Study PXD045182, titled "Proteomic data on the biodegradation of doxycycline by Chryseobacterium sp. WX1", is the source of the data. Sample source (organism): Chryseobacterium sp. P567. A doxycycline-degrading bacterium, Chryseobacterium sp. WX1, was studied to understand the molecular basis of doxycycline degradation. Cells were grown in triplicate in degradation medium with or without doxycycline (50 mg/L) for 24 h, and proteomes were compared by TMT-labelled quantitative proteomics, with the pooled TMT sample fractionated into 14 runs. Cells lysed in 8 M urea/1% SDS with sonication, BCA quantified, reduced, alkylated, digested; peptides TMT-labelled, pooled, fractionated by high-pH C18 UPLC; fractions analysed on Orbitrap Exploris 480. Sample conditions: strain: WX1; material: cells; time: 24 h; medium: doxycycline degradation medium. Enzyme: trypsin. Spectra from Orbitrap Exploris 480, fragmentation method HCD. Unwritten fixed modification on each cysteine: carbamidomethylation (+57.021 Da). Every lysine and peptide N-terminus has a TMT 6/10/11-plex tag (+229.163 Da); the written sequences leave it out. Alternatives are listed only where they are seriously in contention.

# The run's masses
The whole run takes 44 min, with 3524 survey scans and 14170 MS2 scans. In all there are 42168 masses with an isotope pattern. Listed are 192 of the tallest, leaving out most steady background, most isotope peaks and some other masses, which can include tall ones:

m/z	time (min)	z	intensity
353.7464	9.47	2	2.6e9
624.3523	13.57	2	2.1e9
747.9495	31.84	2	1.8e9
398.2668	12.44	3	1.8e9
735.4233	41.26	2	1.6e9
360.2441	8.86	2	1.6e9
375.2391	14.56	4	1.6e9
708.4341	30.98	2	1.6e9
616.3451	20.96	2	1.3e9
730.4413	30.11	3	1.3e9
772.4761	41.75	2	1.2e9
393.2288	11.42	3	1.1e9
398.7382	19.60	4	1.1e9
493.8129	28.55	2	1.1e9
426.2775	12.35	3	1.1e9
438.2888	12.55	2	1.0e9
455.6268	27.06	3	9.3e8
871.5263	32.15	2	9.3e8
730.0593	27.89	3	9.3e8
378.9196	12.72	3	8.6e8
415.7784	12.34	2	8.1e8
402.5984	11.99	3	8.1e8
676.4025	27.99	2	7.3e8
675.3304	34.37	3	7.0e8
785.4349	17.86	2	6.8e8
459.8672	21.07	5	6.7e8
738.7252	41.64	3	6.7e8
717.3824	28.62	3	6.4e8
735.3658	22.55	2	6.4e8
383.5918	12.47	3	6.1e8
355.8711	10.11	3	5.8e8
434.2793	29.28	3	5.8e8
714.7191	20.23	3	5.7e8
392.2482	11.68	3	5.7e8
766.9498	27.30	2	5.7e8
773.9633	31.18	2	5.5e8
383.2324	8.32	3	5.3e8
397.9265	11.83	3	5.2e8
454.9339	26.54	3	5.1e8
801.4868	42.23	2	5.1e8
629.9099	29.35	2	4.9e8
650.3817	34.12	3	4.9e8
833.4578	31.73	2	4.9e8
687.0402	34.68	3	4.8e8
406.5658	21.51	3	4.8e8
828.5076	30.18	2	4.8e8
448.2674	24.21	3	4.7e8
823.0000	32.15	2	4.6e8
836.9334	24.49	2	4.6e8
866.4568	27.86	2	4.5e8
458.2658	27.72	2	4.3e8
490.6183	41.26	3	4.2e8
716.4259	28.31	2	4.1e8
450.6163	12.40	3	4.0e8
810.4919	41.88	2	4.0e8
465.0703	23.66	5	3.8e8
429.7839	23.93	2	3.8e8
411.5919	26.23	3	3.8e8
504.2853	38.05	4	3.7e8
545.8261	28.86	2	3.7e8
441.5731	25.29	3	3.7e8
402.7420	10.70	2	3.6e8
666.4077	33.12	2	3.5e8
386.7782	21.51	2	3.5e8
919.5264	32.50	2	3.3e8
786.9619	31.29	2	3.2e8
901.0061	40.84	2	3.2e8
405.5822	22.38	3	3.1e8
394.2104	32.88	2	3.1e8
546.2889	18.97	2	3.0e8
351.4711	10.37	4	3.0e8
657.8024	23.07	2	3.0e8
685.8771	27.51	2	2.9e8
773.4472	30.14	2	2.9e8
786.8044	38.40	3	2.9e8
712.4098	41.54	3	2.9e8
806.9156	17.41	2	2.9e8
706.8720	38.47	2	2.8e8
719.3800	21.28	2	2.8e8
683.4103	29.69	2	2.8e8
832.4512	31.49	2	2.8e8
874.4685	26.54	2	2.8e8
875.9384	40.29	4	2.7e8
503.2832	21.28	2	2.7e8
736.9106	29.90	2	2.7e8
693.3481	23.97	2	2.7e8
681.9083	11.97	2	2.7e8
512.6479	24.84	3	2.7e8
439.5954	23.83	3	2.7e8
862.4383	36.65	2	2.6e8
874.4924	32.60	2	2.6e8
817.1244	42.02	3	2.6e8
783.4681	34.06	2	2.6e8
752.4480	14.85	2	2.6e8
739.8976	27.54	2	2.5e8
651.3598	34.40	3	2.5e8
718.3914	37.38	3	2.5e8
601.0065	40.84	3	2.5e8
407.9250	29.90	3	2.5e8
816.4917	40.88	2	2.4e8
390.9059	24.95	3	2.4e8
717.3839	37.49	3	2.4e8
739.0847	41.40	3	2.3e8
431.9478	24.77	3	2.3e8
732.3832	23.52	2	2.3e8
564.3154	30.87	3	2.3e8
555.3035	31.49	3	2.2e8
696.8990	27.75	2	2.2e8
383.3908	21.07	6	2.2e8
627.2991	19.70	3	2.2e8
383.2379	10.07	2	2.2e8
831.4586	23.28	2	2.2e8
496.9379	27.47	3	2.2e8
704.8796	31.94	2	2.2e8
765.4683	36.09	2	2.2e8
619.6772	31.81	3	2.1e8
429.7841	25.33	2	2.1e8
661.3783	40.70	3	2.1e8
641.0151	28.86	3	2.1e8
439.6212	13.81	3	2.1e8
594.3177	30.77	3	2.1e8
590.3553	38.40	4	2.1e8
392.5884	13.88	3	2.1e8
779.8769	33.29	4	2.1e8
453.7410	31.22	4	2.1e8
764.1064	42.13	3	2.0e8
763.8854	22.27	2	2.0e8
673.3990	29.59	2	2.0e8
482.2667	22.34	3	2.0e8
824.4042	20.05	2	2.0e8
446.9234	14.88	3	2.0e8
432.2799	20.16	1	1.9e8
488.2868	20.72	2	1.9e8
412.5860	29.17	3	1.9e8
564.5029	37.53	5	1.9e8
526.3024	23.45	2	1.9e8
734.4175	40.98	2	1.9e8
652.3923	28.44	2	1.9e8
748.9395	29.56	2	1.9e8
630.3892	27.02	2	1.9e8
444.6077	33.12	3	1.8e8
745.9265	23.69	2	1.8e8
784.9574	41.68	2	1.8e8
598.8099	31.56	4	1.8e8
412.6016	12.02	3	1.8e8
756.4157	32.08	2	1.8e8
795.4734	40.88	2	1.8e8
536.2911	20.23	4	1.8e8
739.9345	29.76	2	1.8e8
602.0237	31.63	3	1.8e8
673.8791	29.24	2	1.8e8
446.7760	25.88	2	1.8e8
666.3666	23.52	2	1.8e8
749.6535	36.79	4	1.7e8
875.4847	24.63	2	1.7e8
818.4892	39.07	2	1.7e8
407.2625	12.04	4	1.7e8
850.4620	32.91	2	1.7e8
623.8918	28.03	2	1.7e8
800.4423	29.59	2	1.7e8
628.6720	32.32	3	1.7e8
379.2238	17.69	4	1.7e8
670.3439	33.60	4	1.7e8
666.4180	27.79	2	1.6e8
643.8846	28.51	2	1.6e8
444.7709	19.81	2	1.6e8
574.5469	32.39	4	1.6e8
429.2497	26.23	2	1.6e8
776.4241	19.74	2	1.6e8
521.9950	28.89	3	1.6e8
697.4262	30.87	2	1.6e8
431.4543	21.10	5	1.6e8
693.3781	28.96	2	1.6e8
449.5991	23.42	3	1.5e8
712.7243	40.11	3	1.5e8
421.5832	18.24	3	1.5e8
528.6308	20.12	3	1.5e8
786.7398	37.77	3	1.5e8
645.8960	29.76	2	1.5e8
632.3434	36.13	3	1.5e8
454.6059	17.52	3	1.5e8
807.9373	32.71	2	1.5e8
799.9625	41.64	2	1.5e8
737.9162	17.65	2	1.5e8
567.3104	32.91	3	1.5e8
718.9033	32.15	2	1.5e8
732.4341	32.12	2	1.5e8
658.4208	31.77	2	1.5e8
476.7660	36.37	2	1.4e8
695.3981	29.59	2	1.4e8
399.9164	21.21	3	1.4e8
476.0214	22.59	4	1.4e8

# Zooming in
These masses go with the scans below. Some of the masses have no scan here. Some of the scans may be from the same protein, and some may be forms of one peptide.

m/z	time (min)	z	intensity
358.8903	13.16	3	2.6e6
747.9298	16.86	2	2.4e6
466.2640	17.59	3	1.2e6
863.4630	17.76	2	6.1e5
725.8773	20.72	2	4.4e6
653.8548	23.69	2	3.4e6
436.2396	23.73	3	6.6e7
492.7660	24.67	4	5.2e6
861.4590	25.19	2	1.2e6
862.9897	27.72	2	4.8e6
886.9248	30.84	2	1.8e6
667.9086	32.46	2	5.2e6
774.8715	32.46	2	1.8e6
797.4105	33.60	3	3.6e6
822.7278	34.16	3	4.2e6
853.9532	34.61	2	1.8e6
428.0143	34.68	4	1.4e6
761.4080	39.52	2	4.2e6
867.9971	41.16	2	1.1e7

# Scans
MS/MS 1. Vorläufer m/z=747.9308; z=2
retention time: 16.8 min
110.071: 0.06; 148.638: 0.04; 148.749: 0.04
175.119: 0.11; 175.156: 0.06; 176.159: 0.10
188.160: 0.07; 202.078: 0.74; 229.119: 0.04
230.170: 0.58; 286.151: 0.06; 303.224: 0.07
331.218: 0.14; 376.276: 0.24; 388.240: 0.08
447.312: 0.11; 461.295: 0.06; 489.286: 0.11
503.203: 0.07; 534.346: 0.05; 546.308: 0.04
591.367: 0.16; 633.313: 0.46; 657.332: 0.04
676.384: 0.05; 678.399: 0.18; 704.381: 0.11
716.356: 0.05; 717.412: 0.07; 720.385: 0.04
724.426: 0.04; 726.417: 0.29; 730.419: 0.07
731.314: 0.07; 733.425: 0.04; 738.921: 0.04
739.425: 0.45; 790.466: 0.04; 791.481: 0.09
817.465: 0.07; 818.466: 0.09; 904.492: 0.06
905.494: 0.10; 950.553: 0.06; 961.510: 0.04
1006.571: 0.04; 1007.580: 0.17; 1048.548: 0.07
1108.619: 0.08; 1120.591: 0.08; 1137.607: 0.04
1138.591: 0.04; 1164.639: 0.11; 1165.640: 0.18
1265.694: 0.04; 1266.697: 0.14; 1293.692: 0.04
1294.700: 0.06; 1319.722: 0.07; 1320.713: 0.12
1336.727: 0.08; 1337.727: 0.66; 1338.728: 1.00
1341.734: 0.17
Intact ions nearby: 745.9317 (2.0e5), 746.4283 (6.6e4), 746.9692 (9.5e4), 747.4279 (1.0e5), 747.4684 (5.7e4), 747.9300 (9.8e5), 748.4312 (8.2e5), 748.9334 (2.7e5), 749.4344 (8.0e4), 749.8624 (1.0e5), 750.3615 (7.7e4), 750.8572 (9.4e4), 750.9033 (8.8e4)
Proposed sequence: TGTGGTLSGSAK
Certainty: very strong, 99%
Alternatives: none close
What each peak is:
  230.170 cleaved tag
  303.224 a1
  331.218 b1
  376.276 y1
  388.240 b2
  447.312 y2
  461.295 a3
  489.286 b3
  534.346 y3
  546.308 b4
  591.367 y4
  676.384 a6
  678.399 y5
  704.381 b6
  738.921 prec-H2O 2+
  739.425 prec-NH3 2+
  791.481 y6
  817.465 b7
  904.492 b8
  961.510 b9
  1006.571 y9
  1048.548 b10
  1164.639 y11

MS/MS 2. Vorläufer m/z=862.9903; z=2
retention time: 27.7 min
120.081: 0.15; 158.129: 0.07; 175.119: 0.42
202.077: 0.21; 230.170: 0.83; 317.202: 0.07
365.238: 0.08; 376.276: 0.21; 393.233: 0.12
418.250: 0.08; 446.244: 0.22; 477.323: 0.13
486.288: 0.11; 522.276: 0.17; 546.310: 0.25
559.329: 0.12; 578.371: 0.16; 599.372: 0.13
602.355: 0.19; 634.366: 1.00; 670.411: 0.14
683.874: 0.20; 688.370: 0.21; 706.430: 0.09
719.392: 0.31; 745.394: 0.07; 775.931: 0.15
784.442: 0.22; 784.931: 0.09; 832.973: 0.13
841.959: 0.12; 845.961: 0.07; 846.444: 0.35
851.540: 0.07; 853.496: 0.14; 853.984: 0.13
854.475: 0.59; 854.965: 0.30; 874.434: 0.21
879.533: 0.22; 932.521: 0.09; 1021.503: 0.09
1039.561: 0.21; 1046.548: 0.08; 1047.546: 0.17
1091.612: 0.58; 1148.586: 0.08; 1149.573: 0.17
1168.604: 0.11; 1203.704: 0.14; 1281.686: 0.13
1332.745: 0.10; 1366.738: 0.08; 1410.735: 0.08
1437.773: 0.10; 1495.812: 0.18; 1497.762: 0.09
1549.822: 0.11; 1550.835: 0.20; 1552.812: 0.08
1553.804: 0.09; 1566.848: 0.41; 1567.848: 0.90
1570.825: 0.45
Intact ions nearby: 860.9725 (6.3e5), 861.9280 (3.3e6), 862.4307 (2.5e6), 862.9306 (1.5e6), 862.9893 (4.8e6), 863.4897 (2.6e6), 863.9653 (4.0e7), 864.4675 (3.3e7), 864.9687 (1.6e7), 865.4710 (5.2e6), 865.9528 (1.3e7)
Proposed sequence: YEKPDFQAIR
Certainty: very strong, 99%
Alternatives: none close
What each peak is:
  120.081 imm F
  175.119 y1
  230.170 cleaved tag
  365.238 a1
  393.233 b1
  522.276 b2
  546.310 b5 2+
  602.355 y8 2+
  634.366 y5
  683.874 b7 2+
  719.392 b8 2+
  775.931 b9 2+
  846.444 y7
  851.540 a3
  853.984 prec-H2O 2+
  854.475 prec-NH3 2+
  879.533 b3
  1091.612 b5
  1203.704 y8
  1332.745 y9
  1366.738 b7
  1437.773 b8

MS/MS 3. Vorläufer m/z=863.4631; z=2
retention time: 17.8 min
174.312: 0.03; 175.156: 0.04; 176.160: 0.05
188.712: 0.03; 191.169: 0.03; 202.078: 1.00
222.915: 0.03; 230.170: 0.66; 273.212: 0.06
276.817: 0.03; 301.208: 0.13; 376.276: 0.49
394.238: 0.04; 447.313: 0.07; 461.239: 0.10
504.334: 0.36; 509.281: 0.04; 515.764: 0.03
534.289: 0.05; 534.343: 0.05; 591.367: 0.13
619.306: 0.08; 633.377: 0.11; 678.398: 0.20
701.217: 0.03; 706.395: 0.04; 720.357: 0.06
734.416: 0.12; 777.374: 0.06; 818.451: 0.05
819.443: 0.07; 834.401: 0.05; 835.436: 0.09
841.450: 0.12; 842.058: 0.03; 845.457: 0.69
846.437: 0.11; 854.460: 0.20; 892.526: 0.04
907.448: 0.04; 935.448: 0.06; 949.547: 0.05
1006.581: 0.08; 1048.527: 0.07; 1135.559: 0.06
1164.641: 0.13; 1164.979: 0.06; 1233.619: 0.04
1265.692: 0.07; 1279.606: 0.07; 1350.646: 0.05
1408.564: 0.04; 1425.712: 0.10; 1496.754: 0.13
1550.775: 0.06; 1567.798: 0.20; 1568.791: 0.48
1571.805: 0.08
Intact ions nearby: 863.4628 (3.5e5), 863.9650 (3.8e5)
Relative to scan 1, the neutral mass is about 231.06 Da heavier. Recurring here: that scan's y1, y2, y3, y4, y5, y9 and y11. Shifted by that mass: that scan's b2 to 619.306 (b4 here), b3 to 720.357 (b5 here), b4 to 777.374 (b6 here), b6 to 935.448 (b8 here), b7 to 1048.527 (b9 here).
Proposed sequence: ACTGTGGTLSGSAK
Certainty: very strong, 99%
Alternatives: none close
What each peak is:
  230.170 cleaved tag
  273.212 a1
  301.208 b1
  376.276 y1
  447.313 y2
  461.239 b2
  534.289 a3
  534.343 y3
  591.367 y4
  619.306 b4
  678.398 y5
  720.357 b5
  777.374 b6
  834.401 b7
  854.460 prec-H2O 2+
  892.526 y7
  907.448 a8
  935.448 b8
  949.547 y8
  1006.581 y9
  1048.527 b9
  1135.559 b10
  1164.641 y11
  1265.692 y12
  1279.606 b12
  1350.646 b13
  1425.712 y13

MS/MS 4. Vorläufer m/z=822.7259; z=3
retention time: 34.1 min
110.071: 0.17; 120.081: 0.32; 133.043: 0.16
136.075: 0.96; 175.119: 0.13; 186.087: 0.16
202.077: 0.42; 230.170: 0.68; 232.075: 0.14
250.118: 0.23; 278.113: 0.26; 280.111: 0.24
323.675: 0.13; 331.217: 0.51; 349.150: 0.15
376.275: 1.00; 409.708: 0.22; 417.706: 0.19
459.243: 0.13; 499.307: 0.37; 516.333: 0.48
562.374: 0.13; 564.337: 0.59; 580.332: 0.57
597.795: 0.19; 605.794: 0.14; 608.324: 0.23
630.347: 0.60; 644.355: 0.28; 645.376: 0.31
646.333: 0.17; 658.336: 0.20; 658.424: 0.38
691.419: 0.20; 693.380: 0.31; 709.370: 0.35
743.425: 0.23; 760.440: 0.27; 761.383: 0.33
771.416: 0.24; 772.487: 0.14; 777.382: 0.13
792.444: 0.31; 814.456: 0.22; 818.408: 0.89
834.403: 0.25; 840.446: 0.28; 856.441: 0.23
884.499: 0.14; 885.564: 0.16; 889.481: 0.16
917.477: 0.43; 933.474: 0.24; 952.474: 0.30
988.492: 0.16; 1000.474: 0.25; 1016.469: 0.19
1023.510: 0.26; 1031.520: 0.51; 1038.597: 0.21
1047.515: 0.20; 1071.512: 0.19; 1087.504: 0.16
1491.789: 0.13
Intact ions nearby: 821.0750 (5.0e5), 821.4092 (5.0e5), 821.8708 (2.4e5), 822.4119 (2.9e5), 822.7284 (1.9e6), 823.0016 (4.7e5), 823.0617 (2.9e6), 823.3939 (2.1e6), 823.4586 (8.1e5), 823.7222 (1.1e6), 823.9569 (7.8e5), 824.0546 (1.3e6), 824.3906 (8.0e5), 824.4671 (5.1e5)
Proposed sequence: TPAMMGVNYGQACFEGM(+15.99)K
Certainty: very strong, 98%
Alternatives: none close
What each peak is:
  120.081 imm F
  133.043 imm C(cam)
  136.075 imm Y
  230.170 cleaved tag
  331.217 b1
  349.150 int YGQ
  376.275 y1
  499.307 b3
  516.333 y3-CH4SO
  580.332 y3
  630.347 b4
  645.376 y4-CH4SO
  709.370 y4
  761.383 b5
  792.444 y5-CH4SO
  818.408 b6
  856.441 y5
  889.481 a7
  917.477 b7
  952.474 y6-CH4SO
  1016.469 y6
  1023.510 y7-CH4SO
  1031.520 b8
  1087.504 y7

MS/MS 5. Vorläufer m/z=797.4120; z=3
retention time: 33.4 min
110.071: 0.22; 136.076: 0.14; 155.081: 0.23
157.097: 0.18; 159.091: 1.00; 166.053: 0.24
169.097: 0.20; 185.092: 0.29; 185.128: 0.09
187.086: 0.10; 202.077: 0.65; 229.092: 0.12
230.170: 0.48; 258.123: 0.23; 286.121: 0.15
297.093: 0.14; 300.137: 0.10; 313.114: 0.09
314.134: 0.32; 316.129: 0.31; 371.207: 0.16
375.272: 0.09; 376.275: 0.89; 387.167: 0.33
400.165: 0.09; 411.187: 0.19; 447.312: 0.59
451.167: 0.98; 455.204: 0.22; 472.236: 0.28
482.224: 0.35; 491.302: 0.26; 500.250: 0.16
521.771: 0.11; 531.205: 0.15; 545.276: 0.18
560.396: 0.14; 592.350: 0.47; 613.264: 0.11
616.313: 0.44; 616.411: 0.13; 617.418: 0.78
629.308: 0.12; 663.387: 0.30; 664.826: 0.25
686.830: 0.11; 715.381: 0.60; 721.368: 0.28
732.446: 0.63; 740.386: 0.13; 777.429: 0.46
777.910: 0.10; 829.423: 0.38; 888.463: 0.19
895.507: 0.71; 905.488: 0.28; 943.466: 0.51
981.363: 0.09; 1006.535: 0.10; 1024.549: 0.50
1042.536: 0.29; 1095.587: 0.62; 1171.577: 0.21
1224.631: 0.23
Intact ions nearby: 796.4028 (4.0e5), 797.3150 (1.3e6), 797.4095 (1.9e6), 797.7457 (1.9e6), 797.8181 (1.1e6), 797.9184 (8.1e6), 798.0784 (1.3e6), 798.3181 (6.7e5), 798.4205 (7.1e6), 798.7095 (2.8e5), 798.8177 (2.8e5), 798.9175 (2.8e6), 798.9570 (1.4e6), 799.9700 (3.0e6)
Proposed sequence: AEN(+0.98)AVNNVENSLQNATDK
Certainty: strong, 95%
Alternatives: none close
What each peak is:
  230.170 cleaved tag
  376.275 y1
  491.302 y2
  545.276 b3
  592.350 y3
  616.313 b4
  663.387 y4
  715.381 b5
  777.429 y5
  829.423 b6
  888.463 y6-NH3
  905.488 y6
  943.466 b7
  1042.536 b8
  1171.577 b9

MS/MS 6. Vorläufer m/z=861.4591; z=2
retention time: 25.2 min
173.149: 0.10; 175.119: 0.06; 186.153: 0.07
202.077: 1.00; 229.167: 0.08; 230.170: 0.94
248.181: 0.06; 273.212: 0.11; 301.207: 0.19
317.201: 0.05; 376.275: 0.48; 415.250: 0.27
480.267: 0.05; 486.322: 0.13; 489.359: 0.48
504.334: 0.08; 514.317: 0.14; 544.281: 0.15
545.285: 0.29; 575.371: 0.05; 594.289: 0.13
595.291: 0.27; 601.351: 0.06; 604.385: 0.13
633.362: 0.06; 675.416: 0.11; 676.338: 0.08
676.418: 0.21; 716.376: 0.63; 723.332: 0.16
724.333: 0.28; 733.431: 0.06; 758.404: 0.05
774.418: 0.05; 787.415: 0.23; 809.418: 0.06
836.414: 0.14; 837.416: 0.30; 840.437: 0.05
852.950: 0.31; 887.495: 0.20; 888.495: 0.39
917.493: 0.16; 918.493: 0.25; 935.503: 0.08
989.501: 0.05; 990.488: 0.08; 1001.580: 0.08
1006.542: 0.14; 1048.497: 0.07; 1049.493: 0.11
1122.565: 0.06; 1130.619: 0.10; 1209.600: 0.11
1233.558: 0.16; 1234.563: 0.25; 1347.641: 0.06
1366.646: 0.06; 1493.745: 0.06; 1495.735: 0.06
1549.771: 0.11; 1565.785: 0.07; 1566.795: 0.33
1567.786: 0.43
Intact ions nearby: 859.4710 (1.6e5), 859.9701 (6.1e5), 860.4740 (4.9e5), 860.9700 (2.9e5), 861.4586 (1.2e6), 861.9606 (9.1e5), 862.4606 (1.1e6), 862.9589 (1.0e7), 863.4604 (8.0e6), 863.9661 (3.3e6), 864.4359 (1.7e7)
Proposed sequence: ANVSDAW(+15.99)EDIK
Certainty: strong, 90%
Alternatives: none close
What each peak is:
  230.170 cleaved tag
  273.212 a1
  301.207 b1
  376.275 y1
  415.250 b2
  486.322 a3
  489.359 y2
  514.317 b3
  601.351 b4
  604.385 y3
  716.376 b5
  733.431 y4
  787.415 b6
  852.950 prec-NH3 2+
  917.493 y5-H2O
  935.503 y5
  1006.542 y6
  1233.558 b9
  1234.563 b9 isotope

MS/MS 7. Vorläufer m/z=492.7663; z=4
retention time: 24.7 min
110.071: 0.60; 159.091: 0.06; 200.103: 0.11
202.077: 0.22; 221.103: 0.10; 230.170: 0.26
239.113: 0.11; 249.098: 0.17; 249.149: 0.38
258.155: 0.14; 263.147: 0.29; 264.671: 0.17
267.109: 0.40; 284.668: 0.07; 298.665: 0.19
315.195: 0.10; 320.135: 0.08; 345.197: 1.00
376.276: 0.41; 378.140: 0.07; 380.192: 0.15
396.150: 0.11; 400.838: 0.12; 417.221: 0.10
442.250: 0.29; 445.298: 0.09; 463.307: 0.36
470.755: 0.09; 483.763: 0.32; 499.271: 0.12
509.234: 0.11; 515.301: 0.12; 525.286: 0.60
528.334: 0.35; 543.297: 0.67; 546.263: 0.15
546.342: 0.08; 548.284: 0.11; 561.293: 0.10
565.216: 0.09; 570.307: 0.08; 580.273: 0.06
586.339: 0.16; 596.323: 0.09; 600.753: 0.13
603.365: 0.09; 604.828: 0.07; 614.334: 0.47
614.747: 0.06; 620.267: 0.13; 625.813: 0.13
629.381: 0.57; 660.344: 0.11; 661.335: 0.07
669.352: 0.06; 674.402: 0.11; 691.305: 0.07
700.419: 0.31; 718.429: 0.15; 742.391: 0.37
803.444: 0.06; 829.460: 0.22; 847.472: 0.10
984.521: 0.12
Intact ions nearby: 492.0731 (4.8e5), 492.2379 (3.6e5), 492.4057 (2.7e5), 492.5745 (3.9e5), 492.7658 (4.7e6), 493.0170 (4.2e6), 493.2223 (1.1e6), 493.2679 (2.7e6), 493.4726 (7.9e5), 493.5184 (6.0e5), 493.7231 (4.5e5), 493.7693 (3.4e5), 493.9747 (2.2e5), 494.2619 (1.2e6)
Proposed sequence: DPTAQLEHEATT(-18.01)SK
Certainty: moderate, 75%
Alternatives: DPTAQLEHEAT(-18.01)TSK (very weak, 15%)
Too few site-determining ions to place the modification firmly.
What each peak is (first sequence):
  110.071 imm H
  200.103 int AQ
  230.170 cleaved tag
  239.113 int EH-CO
  249.098 int EH-H2O
  264.671 y3-H2O 2+
  267.109 int EH
  315.195 y4-H2O 2+
  345.197 b1
  376.276 y1
  378.140 int EHE-H2O
  380.192 int LEH
  396.150 int EHE
  442.250 b2
  445.298 y2-H2O
  463.307 y2
  483.763 y7-H2O 2+
  509.234 int LEHE
  515.301 a3
  525.286 b3-H2O
  528.334 y3-H2O
  543.297 b3
  546.342 y3
  548.284 y8-H2O 2+
  561.293 b8 2+
  586.339 a4
  596.323 b4-H2O
  604.828 y9-H2O 2+
  614.334 b4
  625.813 b9 2+
  629.381 y4-H2O
  661.335 b10 2+
  669.352 y10-NH3 2+
  700.419 y5-H2O
  718.429 y5
  742.391 b5
  829.460 y6-H2O
  847.472 y6
  984.521 b7

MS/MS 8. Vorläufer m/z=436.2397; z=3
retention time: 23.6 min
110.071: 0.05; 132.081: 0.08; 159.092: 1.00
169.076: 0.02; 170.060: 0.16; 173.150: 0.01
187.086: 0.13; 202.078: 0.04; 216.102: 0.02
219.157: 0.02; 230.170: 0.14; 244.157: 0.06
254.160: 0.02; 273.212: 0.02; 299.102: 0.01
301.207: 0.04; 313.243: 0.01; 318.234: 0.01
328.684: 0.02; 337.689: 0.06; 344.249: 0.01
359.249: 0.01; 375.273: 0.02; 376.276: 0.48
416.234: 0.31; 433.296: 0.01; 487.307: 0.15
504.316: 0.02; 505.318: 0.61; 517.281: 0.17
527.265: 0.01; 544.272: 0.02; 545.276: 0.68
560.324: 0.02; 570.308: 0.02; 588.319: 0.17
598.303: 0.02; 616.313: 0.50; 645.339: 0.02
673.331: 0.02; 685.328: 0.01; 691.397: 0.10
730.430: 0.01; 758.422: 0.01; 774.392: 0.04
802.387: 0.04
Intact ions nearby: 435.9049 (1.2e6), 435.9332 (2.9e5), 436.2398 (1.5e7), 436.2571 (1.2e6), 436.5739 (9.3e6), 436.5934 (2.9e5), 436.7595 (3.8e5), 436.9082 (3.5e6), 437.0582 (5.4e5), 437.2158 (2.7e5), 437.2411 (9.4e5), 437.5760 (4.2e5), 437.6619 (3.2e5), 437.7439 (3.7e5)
Proposed sequence: ADEAWEK
Certainty: very strong, 98%
Alternatives: none close
What each peak is:
  159.092 imm W
  230.170 cleaved tag
  244.157 y2-H2O 2+
  273.212 a1
  301.207 b1
  337.689 y3-NH3 2+
  359.249 y1-NH3
  376.276 y1
  416.234 b2
  487.307 y2-H2O
  505.318 y2
  517.281 a3
  527.265 b3-H2O
  545.276 b3
  588.319 a4
  598.303 b4-H2O
  616.313 b4
  691.397 y3
  774.392 a5
  802.387 b5

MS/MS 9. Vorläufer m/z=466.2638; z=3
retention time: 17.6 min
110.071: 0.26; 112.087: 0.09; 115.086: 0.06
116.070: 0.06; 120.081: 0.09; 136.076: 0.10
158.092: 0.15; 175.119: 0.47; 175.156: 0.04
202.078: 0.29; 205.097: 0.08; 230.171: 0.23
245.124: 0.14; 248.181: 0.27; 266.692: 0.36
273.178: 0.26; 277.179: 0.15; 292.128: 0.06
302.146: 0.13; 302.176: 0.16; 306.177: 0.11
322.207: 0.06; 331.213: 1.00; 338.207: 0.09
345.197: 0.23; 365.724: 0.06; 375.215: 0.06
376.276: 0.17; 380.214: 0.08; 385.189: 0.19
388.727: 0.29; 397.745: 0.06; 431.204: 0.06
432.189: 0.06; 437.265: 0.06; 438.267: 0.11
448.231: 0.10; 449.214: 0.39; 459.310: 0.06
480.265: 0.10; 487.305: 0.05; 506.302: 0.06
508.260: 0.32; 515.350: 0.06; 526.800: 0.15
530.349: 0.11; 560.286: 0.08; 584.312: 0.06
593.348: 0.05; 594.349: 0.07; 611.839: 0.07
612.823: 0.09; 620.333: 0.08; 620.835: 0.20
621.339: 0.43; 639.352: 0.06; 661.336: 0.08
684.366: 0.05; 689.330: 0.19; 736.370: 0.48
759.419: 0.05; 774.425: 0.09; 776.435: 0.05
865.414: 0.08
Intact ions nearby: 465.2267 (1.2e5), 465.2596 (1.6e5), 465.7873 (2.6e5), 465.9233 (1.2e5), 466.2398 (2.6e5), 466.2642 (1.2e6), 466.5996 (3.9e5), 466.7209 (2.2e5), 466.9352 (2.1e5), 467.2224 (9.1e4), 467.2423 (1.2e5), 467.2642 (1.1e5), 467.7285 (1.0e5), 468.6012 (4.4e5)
Proposed sequence: DYIN(+0.98)EKR
Certainty: very strong, 98%
Alternatives: none close
What each peak is:
  112.087 imm R-NH3
  136.076 imm Y
  158.092 y1-NH3
  175.119 y1
  230.171 cleaved tag
  266.692 y2 2+
  322.207 y3-H2O 2+
  331.213 y3 2+
  345.197 b1
  380.214 y4-NH3 2+
  388.727 y4 2+
  459.310 int EK-CO
  480.265 a2
  487.305 int EK
  508.260 b2
  515.350 y2-NH3
  526.800 y6 2+
  593.348 a3
  611.839 b6 2+
  621.339 b3
  736.370 b4
  759.419 y4-NH3
  865.414 b5

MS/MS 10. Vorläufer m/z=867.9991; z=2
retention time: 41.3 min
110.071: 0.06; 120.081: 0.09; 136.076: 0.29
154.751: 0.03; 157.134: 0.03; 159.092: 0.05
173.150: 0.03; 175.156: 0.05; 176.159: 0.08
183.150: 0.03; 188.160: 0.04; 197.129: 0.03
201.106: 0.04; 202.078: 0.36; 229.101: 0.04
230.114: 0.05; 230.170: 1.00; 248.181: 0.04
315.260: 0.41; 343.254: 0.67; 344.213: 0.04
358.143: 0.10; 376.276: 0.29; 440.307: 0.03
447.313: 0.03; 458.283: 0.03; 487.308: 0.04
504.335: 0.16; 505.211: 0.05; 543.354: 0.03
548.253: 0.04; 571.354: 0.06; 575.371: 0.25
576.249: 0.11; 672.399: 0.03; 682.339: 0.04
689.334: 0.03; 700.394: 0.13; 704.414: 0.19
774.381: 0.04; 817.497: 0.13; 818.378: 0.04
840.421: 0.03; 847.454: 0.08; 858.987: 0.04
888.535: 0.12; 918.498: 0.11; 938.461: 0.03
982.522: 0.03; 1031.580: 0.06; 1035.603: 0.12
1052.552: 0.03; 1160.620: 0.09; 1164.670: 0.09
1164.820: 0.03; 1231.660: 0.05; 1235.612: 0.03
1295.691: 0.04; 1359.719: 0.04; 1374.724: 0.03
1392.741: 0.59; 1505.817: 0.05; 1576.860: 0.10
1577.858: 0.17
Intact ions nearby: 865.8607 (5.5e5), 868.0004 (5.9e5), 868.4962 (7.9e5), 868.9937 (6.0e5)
Proposed sequence: LPMEFAIEAQK
Certainty: very strong, 99%
Alternatives: none close
What each peak is:
  120.081 imm F
  201.106 int PM-CO
  229.101 int PM
  230.170 cleaved tag
  315.260 a1
  343.254 b1
  358.143 int PME
  376.276 y1
  440.307 b2
  487.308 y2-NH3
  504.335 y2
  505.211 int PMEF
  543.354 a3
  575.371 y3
  576.249 int PMEFA
  672.399 a4
  689.334 int PMEFAI
  700.394 b4
  704.414 y4
  817.497 y5
  847.454 b5
  858.987 prec-H2O 2+
  888.535 y6
  918.498 b6
  1031.580 b7
  1035.603 y7
  1160.620 b8
  1231.660 b9
  1295.691 y9
  1359.719 b10
  1374.724 y10-H2O
  1392.741 y10

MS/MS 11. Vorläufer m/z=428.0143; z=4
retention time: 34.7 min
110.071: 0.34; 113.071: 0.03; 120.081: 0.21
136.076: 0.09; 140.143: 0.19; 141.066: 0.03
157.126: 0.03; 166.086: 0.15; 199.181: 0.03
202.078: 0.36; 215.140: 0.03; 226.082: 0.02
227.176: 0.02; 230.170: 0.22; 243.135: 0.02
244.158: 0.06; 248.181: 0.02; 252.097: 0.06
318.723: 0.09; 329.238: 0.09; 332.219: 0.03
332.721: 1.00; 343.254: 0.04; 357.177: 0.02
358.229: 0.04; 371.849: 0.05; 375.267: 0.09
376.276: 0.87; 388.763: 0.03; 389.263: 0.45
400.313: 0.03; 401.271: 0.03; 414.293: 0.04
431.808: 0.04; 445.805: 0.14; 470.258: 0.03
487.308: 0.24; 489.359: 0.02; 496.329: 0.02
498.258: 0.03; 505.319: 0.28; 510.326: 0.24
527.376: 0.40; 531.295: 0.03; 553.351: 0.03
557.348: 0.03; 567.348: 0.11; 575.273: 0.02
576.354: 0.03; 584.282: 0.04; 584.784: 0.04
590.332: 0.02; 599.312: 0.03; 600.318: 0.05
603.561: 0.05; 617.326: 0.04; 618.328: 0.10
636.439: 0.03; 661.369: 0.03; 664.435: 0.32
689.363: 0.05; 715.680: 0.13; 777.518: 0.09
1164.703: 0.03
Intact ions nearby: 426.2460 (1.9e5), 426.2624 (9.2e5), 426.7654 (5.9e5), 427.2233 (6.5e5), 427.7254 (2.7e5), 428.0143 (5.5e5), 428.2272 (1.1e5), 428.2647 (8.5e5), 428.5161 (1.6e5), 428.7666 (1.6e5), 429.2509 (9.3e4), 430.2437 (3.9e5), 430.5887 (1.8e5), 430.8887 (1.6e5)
Proposed sequence: IALHIIENAEK
Certainty: very strong, 99%
Alternatives: none close
What each peak is:
  110.071 imm H
  199.181 int II-CO
  215.140 int IE-CO
  227.176 int II
  230.170 cleaved tag
  243.135 int IE
  244.158 y2-H2O 2+
  332.721 b4 2+
  343.254 b1
  357.177 int IEN
  376.276 y1
  389.263 b5 2+
  414.293 b2
  445.805 b6 2+
  470.258 int IIEN
  487.308 y2-H2O
  505.319 y2
  510.326 b7 2+
  527.376 b3
  567.348 b8 2+
  576.354 y3
  636.439 a4
  664.435 b4
  777.518 b5

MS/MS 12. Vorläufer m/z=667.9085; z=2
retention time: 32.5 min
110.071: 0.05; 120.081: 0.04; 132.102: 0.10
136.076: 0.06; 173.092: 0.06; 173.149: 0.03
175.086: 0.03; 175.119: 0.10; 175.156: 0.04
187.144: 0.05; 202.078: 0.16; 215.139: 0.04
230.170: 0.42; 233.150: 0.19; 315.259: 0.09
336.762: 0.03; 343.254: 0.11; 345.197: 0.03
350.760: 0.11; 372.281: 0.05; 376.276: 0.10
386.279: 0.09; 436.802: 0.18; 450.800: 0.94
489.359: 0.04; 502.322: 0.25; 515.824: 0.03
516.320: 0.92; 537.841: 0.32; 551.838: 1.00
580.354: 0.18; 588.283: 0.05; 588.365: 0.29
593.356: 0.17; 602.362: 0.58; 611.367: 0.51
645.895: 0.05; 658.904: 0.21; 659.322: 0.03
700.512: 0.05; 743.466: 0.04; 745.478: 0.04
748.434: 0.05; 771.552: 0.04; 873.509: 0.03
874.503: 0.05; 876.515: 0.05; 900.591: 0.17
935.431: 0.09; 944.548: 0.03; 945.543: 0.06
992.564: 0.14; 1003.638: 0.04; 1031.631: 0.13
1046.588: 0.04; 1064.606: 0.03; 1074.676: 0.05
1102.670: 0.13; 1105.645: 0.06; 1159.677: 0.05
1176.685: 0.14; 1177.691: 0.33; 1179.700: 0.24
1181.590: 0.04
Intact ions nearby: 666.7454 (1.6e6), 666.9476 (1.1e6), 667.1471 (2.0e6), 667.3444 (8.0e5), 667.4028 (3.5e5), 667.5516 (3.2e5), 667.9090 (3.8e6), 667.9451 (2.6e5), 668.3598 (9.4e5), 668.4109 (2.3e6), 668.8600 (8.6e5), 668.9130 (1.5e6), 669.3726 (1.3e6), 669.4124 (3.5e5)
Proposed sequence: IKAEMATI
Certainty: strong, 90%
Alternatives: none close
What each peak is:
  132.102 y1
  173.092 int AT
  215.139 y2-H2O
  230.170 cleaved tag
  233.150 y2
  315.259 a1
  343.254 b1
  450.800 b4 2+
  516.320 b5 2+
  551.838 b6 2+
  593.356 b7-H2O 2+
  602.362 b7 2+
  658.904 prec-H2O 2+
  700.512 b2
  771.552 b3
  900.591 b4
  992.564 y7
  1003.638 a5
  1031.631 b5
  1074.676 a6
  1102.670 b6

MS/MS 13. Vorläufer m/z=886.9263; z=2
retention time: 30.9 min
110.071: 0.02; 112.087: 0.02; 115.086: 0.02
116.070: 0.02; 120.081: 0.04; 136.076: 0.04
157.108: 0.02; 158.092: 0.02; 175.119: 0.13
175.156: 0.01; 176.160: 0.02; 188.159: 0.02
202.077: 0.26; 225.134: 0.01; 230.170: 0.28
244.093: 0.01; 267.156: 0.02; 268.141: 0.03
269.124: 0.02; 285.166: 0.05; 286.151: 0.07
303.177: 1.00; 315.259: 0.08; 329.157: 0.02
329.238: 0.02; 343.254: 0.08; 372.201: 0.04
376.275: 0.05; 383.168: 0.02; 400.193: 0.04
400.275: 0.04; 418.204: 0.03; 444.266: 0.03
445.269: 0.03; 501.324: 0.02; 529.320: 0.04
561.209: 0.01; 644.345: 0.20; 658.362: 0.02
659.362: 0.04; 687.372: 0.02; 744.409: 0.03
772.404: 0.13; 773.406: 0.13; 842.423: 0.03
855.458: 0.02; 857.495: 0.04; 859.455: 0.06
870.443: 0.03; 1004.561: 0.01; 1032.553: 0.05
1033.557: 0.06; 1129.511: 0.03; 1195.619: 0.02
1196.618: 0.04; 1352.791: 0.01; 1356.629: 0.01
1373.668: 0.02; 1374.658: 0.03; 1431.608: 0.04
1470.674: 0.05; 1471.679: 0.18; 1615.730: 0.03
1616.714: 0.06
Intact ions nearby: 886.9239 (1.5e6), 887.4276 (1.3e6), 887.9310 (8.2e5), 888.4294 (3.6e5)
Proposed sequence: IGEDQIFYCN(+0.98)QR
Certainty: very strong, 99%
Alternatives: none close
What each peak is:
  112.087 imm R-NH3
  120.081 imm F
  136.076 imm Y
  157.108 y1-H2O
  158.092 y1-NH3
  175.119 y1
  230.170 cleaved tag
  244.093 int DQ
  285.166 y2-H2O
  286.151 y2-NH3
  303.177 y2
  315.259 a1
  343.254 b1
  400.193 y3-H2O
  400.275 b2
  418.204 y3
  501.324 a3
  529.320 b3
  561.209 y4-NH3
  644.345 b4
  744.409 a5
  772.404 b5
  1004.561 a7
  1032.553 b7
  1033.557 b7 isotope
  1129.511 y8
  1195.619 b8
  1470.674 b10

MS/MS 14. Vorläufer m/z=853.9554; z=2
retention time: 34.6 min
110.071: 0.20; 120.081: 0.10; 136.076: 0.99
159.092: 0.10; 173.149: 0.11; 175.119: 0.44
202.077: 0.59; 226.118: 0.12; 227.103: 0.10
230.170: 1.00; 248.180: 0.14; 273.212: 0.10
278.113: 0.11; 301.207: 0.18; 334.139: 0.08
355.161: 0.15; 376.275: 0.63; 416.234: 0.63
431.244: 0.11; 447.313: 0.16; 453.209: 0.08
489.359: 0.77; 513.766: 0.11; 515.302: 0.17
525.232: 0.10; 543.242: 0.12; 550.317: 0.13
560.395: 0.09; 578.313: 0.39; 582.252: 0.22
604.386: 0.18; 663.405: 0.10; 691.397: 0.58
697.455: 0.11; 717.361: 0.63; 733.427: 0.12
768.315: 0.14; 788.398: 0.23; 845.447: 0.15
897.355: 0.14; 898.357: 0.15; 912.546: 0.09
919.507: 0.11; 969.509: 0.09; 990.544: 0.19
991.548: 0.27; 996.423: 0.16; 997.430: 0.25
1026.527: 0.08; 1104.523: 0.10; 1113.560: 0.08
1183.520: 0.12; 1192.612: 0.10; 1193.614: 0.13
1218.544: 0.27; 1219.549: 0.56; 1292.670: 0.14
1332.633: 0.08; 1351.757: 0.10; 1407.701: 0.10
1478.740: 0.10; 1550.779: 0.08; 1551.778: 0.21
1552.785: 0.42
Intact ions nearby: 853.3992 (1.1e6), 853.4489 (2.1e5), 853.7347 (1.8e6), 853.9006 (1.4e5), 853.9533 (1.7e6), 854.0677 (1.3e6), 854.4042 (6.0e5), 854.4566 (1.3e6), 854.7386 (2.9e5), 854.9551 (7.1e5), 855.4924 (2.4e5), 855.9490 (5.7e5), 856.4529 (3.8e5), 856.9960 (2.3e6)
Relative to scan 6, the neutral mass is about 15.01 Da lighter. Shared peaks include scan 6's b1, y1, y2, y3 and y4. Shifted by that mass: that scan's b9 to 1218.544.
Proposed sequence: AN(+0.98)VSDAWEDIK
Certainty: very strong, 99%
Alternatives: none close
What each peak is:
  159.092 imm W
  230.170 cleaved tag
  273.212 a1
  301.207 b1
  376.275 y1
  416.234 b2
  489.359 y2
  515.302 b3
  604.386 y3
  717.361 b5
  733.427 y4
  788.398 b6
  845.447 prec-NH3 2+
  919.507 y5
  990.544 y6
  1192.612 y8
  1193.614 y8 isotope
  1218.544 b9

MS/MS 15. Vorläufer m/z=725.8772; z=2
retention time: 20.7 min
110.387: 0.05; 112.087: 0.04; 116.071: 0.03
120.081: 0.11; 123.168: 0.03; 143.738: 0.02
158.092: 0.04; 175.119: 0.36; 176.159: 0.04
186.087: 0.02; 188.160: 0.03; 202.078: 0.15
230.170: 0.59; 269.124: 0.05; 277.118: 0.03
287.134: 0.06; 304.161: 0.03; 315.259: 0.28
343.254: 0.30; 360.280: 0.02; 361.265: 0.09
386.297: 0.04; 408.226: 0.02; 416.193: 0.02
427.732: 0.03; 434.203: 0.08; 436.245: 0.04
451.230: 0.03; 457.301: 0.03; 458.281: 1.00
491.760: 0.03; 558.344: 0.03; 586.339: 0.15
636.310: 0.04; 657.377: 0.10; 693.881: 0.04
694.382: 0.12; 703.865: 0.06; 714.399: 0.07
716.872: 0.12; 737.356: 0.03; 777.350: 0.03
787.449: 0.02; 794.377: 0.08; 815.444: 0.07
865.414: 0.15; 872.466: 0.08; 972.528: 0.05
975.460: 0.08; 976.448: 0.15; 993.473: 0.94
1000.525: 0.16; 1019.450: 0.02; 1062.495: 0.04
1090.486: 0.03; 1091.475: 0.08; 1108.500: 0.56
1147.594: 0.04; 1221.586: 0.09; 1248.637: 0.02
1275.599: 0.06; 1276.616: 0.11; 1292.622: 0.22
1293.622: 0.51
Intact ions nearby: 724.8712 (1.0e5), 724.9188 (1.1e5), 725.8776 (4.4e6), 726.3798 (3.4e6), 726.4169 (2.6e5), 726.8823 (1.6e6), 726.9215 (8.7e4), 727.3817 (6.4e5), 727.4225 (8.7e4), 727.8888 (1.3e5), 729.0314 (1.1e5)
Proposed sequence: IN(+0.98)QAGTGQFER
Certainty: very strong, 99%
Alternatives: none close
What each peak is:
  112.087 imm R-NH3
  120.081 imm F
  158.092 y1-NH3
  175.119 y1
  186.087 int GQ
  230.170 cleaved tag
  277.118 int FE
  287.134 y2-NH3
  304.161 y2
  315.259 a1
  343.254 b1
  434.203 y3-NH3
  451.230 y3
  458.281 b2
  558.344 a3
  586.339 b3
  636.310 y5
  657.377 b4
  714.399 b5
  716.872 prec-H2O 2+
  737.356 y6
  777.350 y7-NH3
  787.449 a6
  794.377 y7
  815.444 b6
  865.414 y8
  872.466 b7
  972.528 a8
  975.460 y9-H2O
  976.448 y9-NH3
  993.473 y9
  1000.525 b8
  1090.486 y10-H2O
  1091.475 y10-NH3
  1108.500 y10
  1147.594 b9

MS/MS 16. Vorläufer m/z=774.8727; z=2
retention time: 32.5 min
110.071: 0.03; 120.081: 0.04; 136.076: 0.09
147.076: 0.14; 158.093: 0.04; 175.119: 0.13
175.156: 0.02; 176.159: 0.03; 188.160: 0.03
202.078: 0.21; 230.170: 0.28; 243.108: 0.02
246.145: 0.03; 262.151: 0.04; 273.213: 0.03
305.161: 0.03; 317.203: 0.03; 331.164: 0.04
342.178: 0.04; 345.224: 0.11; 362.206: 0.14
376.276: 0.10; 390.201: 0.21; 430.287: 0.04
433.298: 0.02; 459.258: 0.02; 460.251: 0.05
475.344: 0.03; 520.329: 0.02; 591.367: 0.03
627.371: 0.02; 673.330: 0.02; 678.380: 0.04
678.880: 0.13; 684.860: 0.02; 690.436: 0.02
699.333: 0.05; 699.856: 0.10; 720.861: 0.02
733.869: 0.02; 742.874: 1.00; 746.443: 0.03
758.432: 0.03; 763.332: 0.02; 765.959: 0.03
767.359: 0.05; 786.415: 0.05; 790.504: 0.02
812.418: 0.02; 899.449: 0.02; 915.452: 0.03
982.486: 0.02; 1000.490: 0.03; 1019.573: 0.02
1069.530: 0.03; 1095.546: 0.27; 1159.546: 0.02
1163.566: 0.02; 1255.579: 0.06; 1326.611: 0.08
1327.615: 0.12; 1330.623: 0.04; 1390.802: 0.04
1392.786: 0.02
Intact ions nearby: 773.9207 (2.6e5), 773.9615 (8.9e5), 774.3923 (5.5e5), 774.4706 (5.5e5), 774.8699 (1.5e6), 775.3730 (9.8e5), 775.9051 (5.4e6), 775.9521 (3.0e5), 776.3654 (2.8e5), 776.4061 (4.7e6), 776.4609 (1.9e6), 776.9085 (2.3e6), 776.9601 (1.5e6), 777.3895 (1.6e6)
Proposed sequence: CPM(+15.99)ELSTYFR
Certainty: very strong, 99%
Alternatives: none close
What each peak is:
  120.081 imm F
  136.076 imm Y
  158.093 y1-NH3
  175.119 y1
  230.170 cleaved tag
  305.161 y2-NH3
  362.206 a1
  390.201 b1
  459.258 a2
  673.330 y5
  699.333 b4-CH4SO
  742.874 prec-CH4SO 2+
  763.332 b4
  786.415 y6
  812.418 b5-CH4SO
  899.449 b6-CH4SO
  915.452 y7
  1000.490 b7-CH4SO
  1095.546 y9-CH4SO
  1159.546 y9
  1163.566 b8-CH4SO

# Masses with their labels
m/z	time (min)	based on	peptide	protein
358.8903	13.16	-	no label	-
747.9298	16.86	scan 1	TGTGGTLSGSAK	Cysteine synthase family protein (A0A5R9PUW2)
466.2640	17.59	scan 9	DYIN(+0.98)EKR	YtxH domain-containing protein (A0A411DTF5)
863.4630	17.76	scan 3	ACTGTGGTLSGSAK	Cysteine synthase family protein (A0A5R9PUW2)
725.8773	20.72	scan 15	IN(+0.98)QAGTGQFER	sufB
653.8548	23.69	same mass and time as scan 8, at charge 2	ADEAWEK	YtxH domain-containing protein (A0A411DTF5)
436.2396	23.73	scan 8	ADEAWEK	YtxH domain-containing protein (A0A411DTF5)
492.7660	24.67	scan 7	DPTAQLEHEATT(-18.01)SK (site uncertain)	sufB
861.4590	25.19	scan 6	ANVSDAW(+15.99)EDIK	YtxH domain-containing protein (A0A411DTF5)
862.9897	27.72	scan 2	YEKPDFQAIR	sufB
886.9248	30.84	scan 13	IGEDQIFYCN(+0.98)QR	sufB
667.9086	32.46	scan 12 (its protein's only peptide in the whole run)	IKAEMATI	a variant or close relative of dapA (rests on one peptide)
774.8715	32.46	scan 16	CPM(+15.99)ELSTYFR	sufB
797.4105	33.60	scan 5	AEN(+0.98)AVNNVENSLQNATDK	YtxH domain-containing protein (A0A411DTF5)
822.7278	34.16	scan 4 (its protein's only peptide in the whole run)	TPAMMGVNYGQACFEGM(+15.99)K	Branched-chain-amino-acid aminotransferase (A0A411DT64) (rests on one peptide)
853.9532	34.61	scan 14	AN(+0.98)VSDAWEDIK	YtxH domain-containing protein (A0A411DTF5)
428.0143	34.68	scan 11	IALHIIENAEK	Cysteine synthase family protein (A0A5R9PUW2)
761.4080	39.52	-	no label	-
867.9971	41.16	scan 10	LPMEFAIEAQK	sufB

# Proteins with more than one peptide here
- Scans 1, 3 and 11: 3 peptides of Cysteine synthase family protein (EG352_03955, A0A5R9PUW2, Chryseobacterium indologenes). These scans cover residues 48-58 and 179-192 of its 345 residues.
- Scans 2, 7, 10, 13, 15 and 16: 6 peptides of Fe-S cluster assembly protein SufB (sufB, A0A1Z3W6R6, Chryseobacterium indologenes). These scans cover residues 77-86, 204-224, 413-438 and 461-471 of its 482 residues.
- Scans 5, 6, 8, 9 and 14: 4 peptides of YtxH domain-containing protein (EU348_21415, A0A411DTF5, Chryseobacterium indologenes). These scans cover residues 9-26, 40-46, 63-73 and 76-82 of its 99 residues.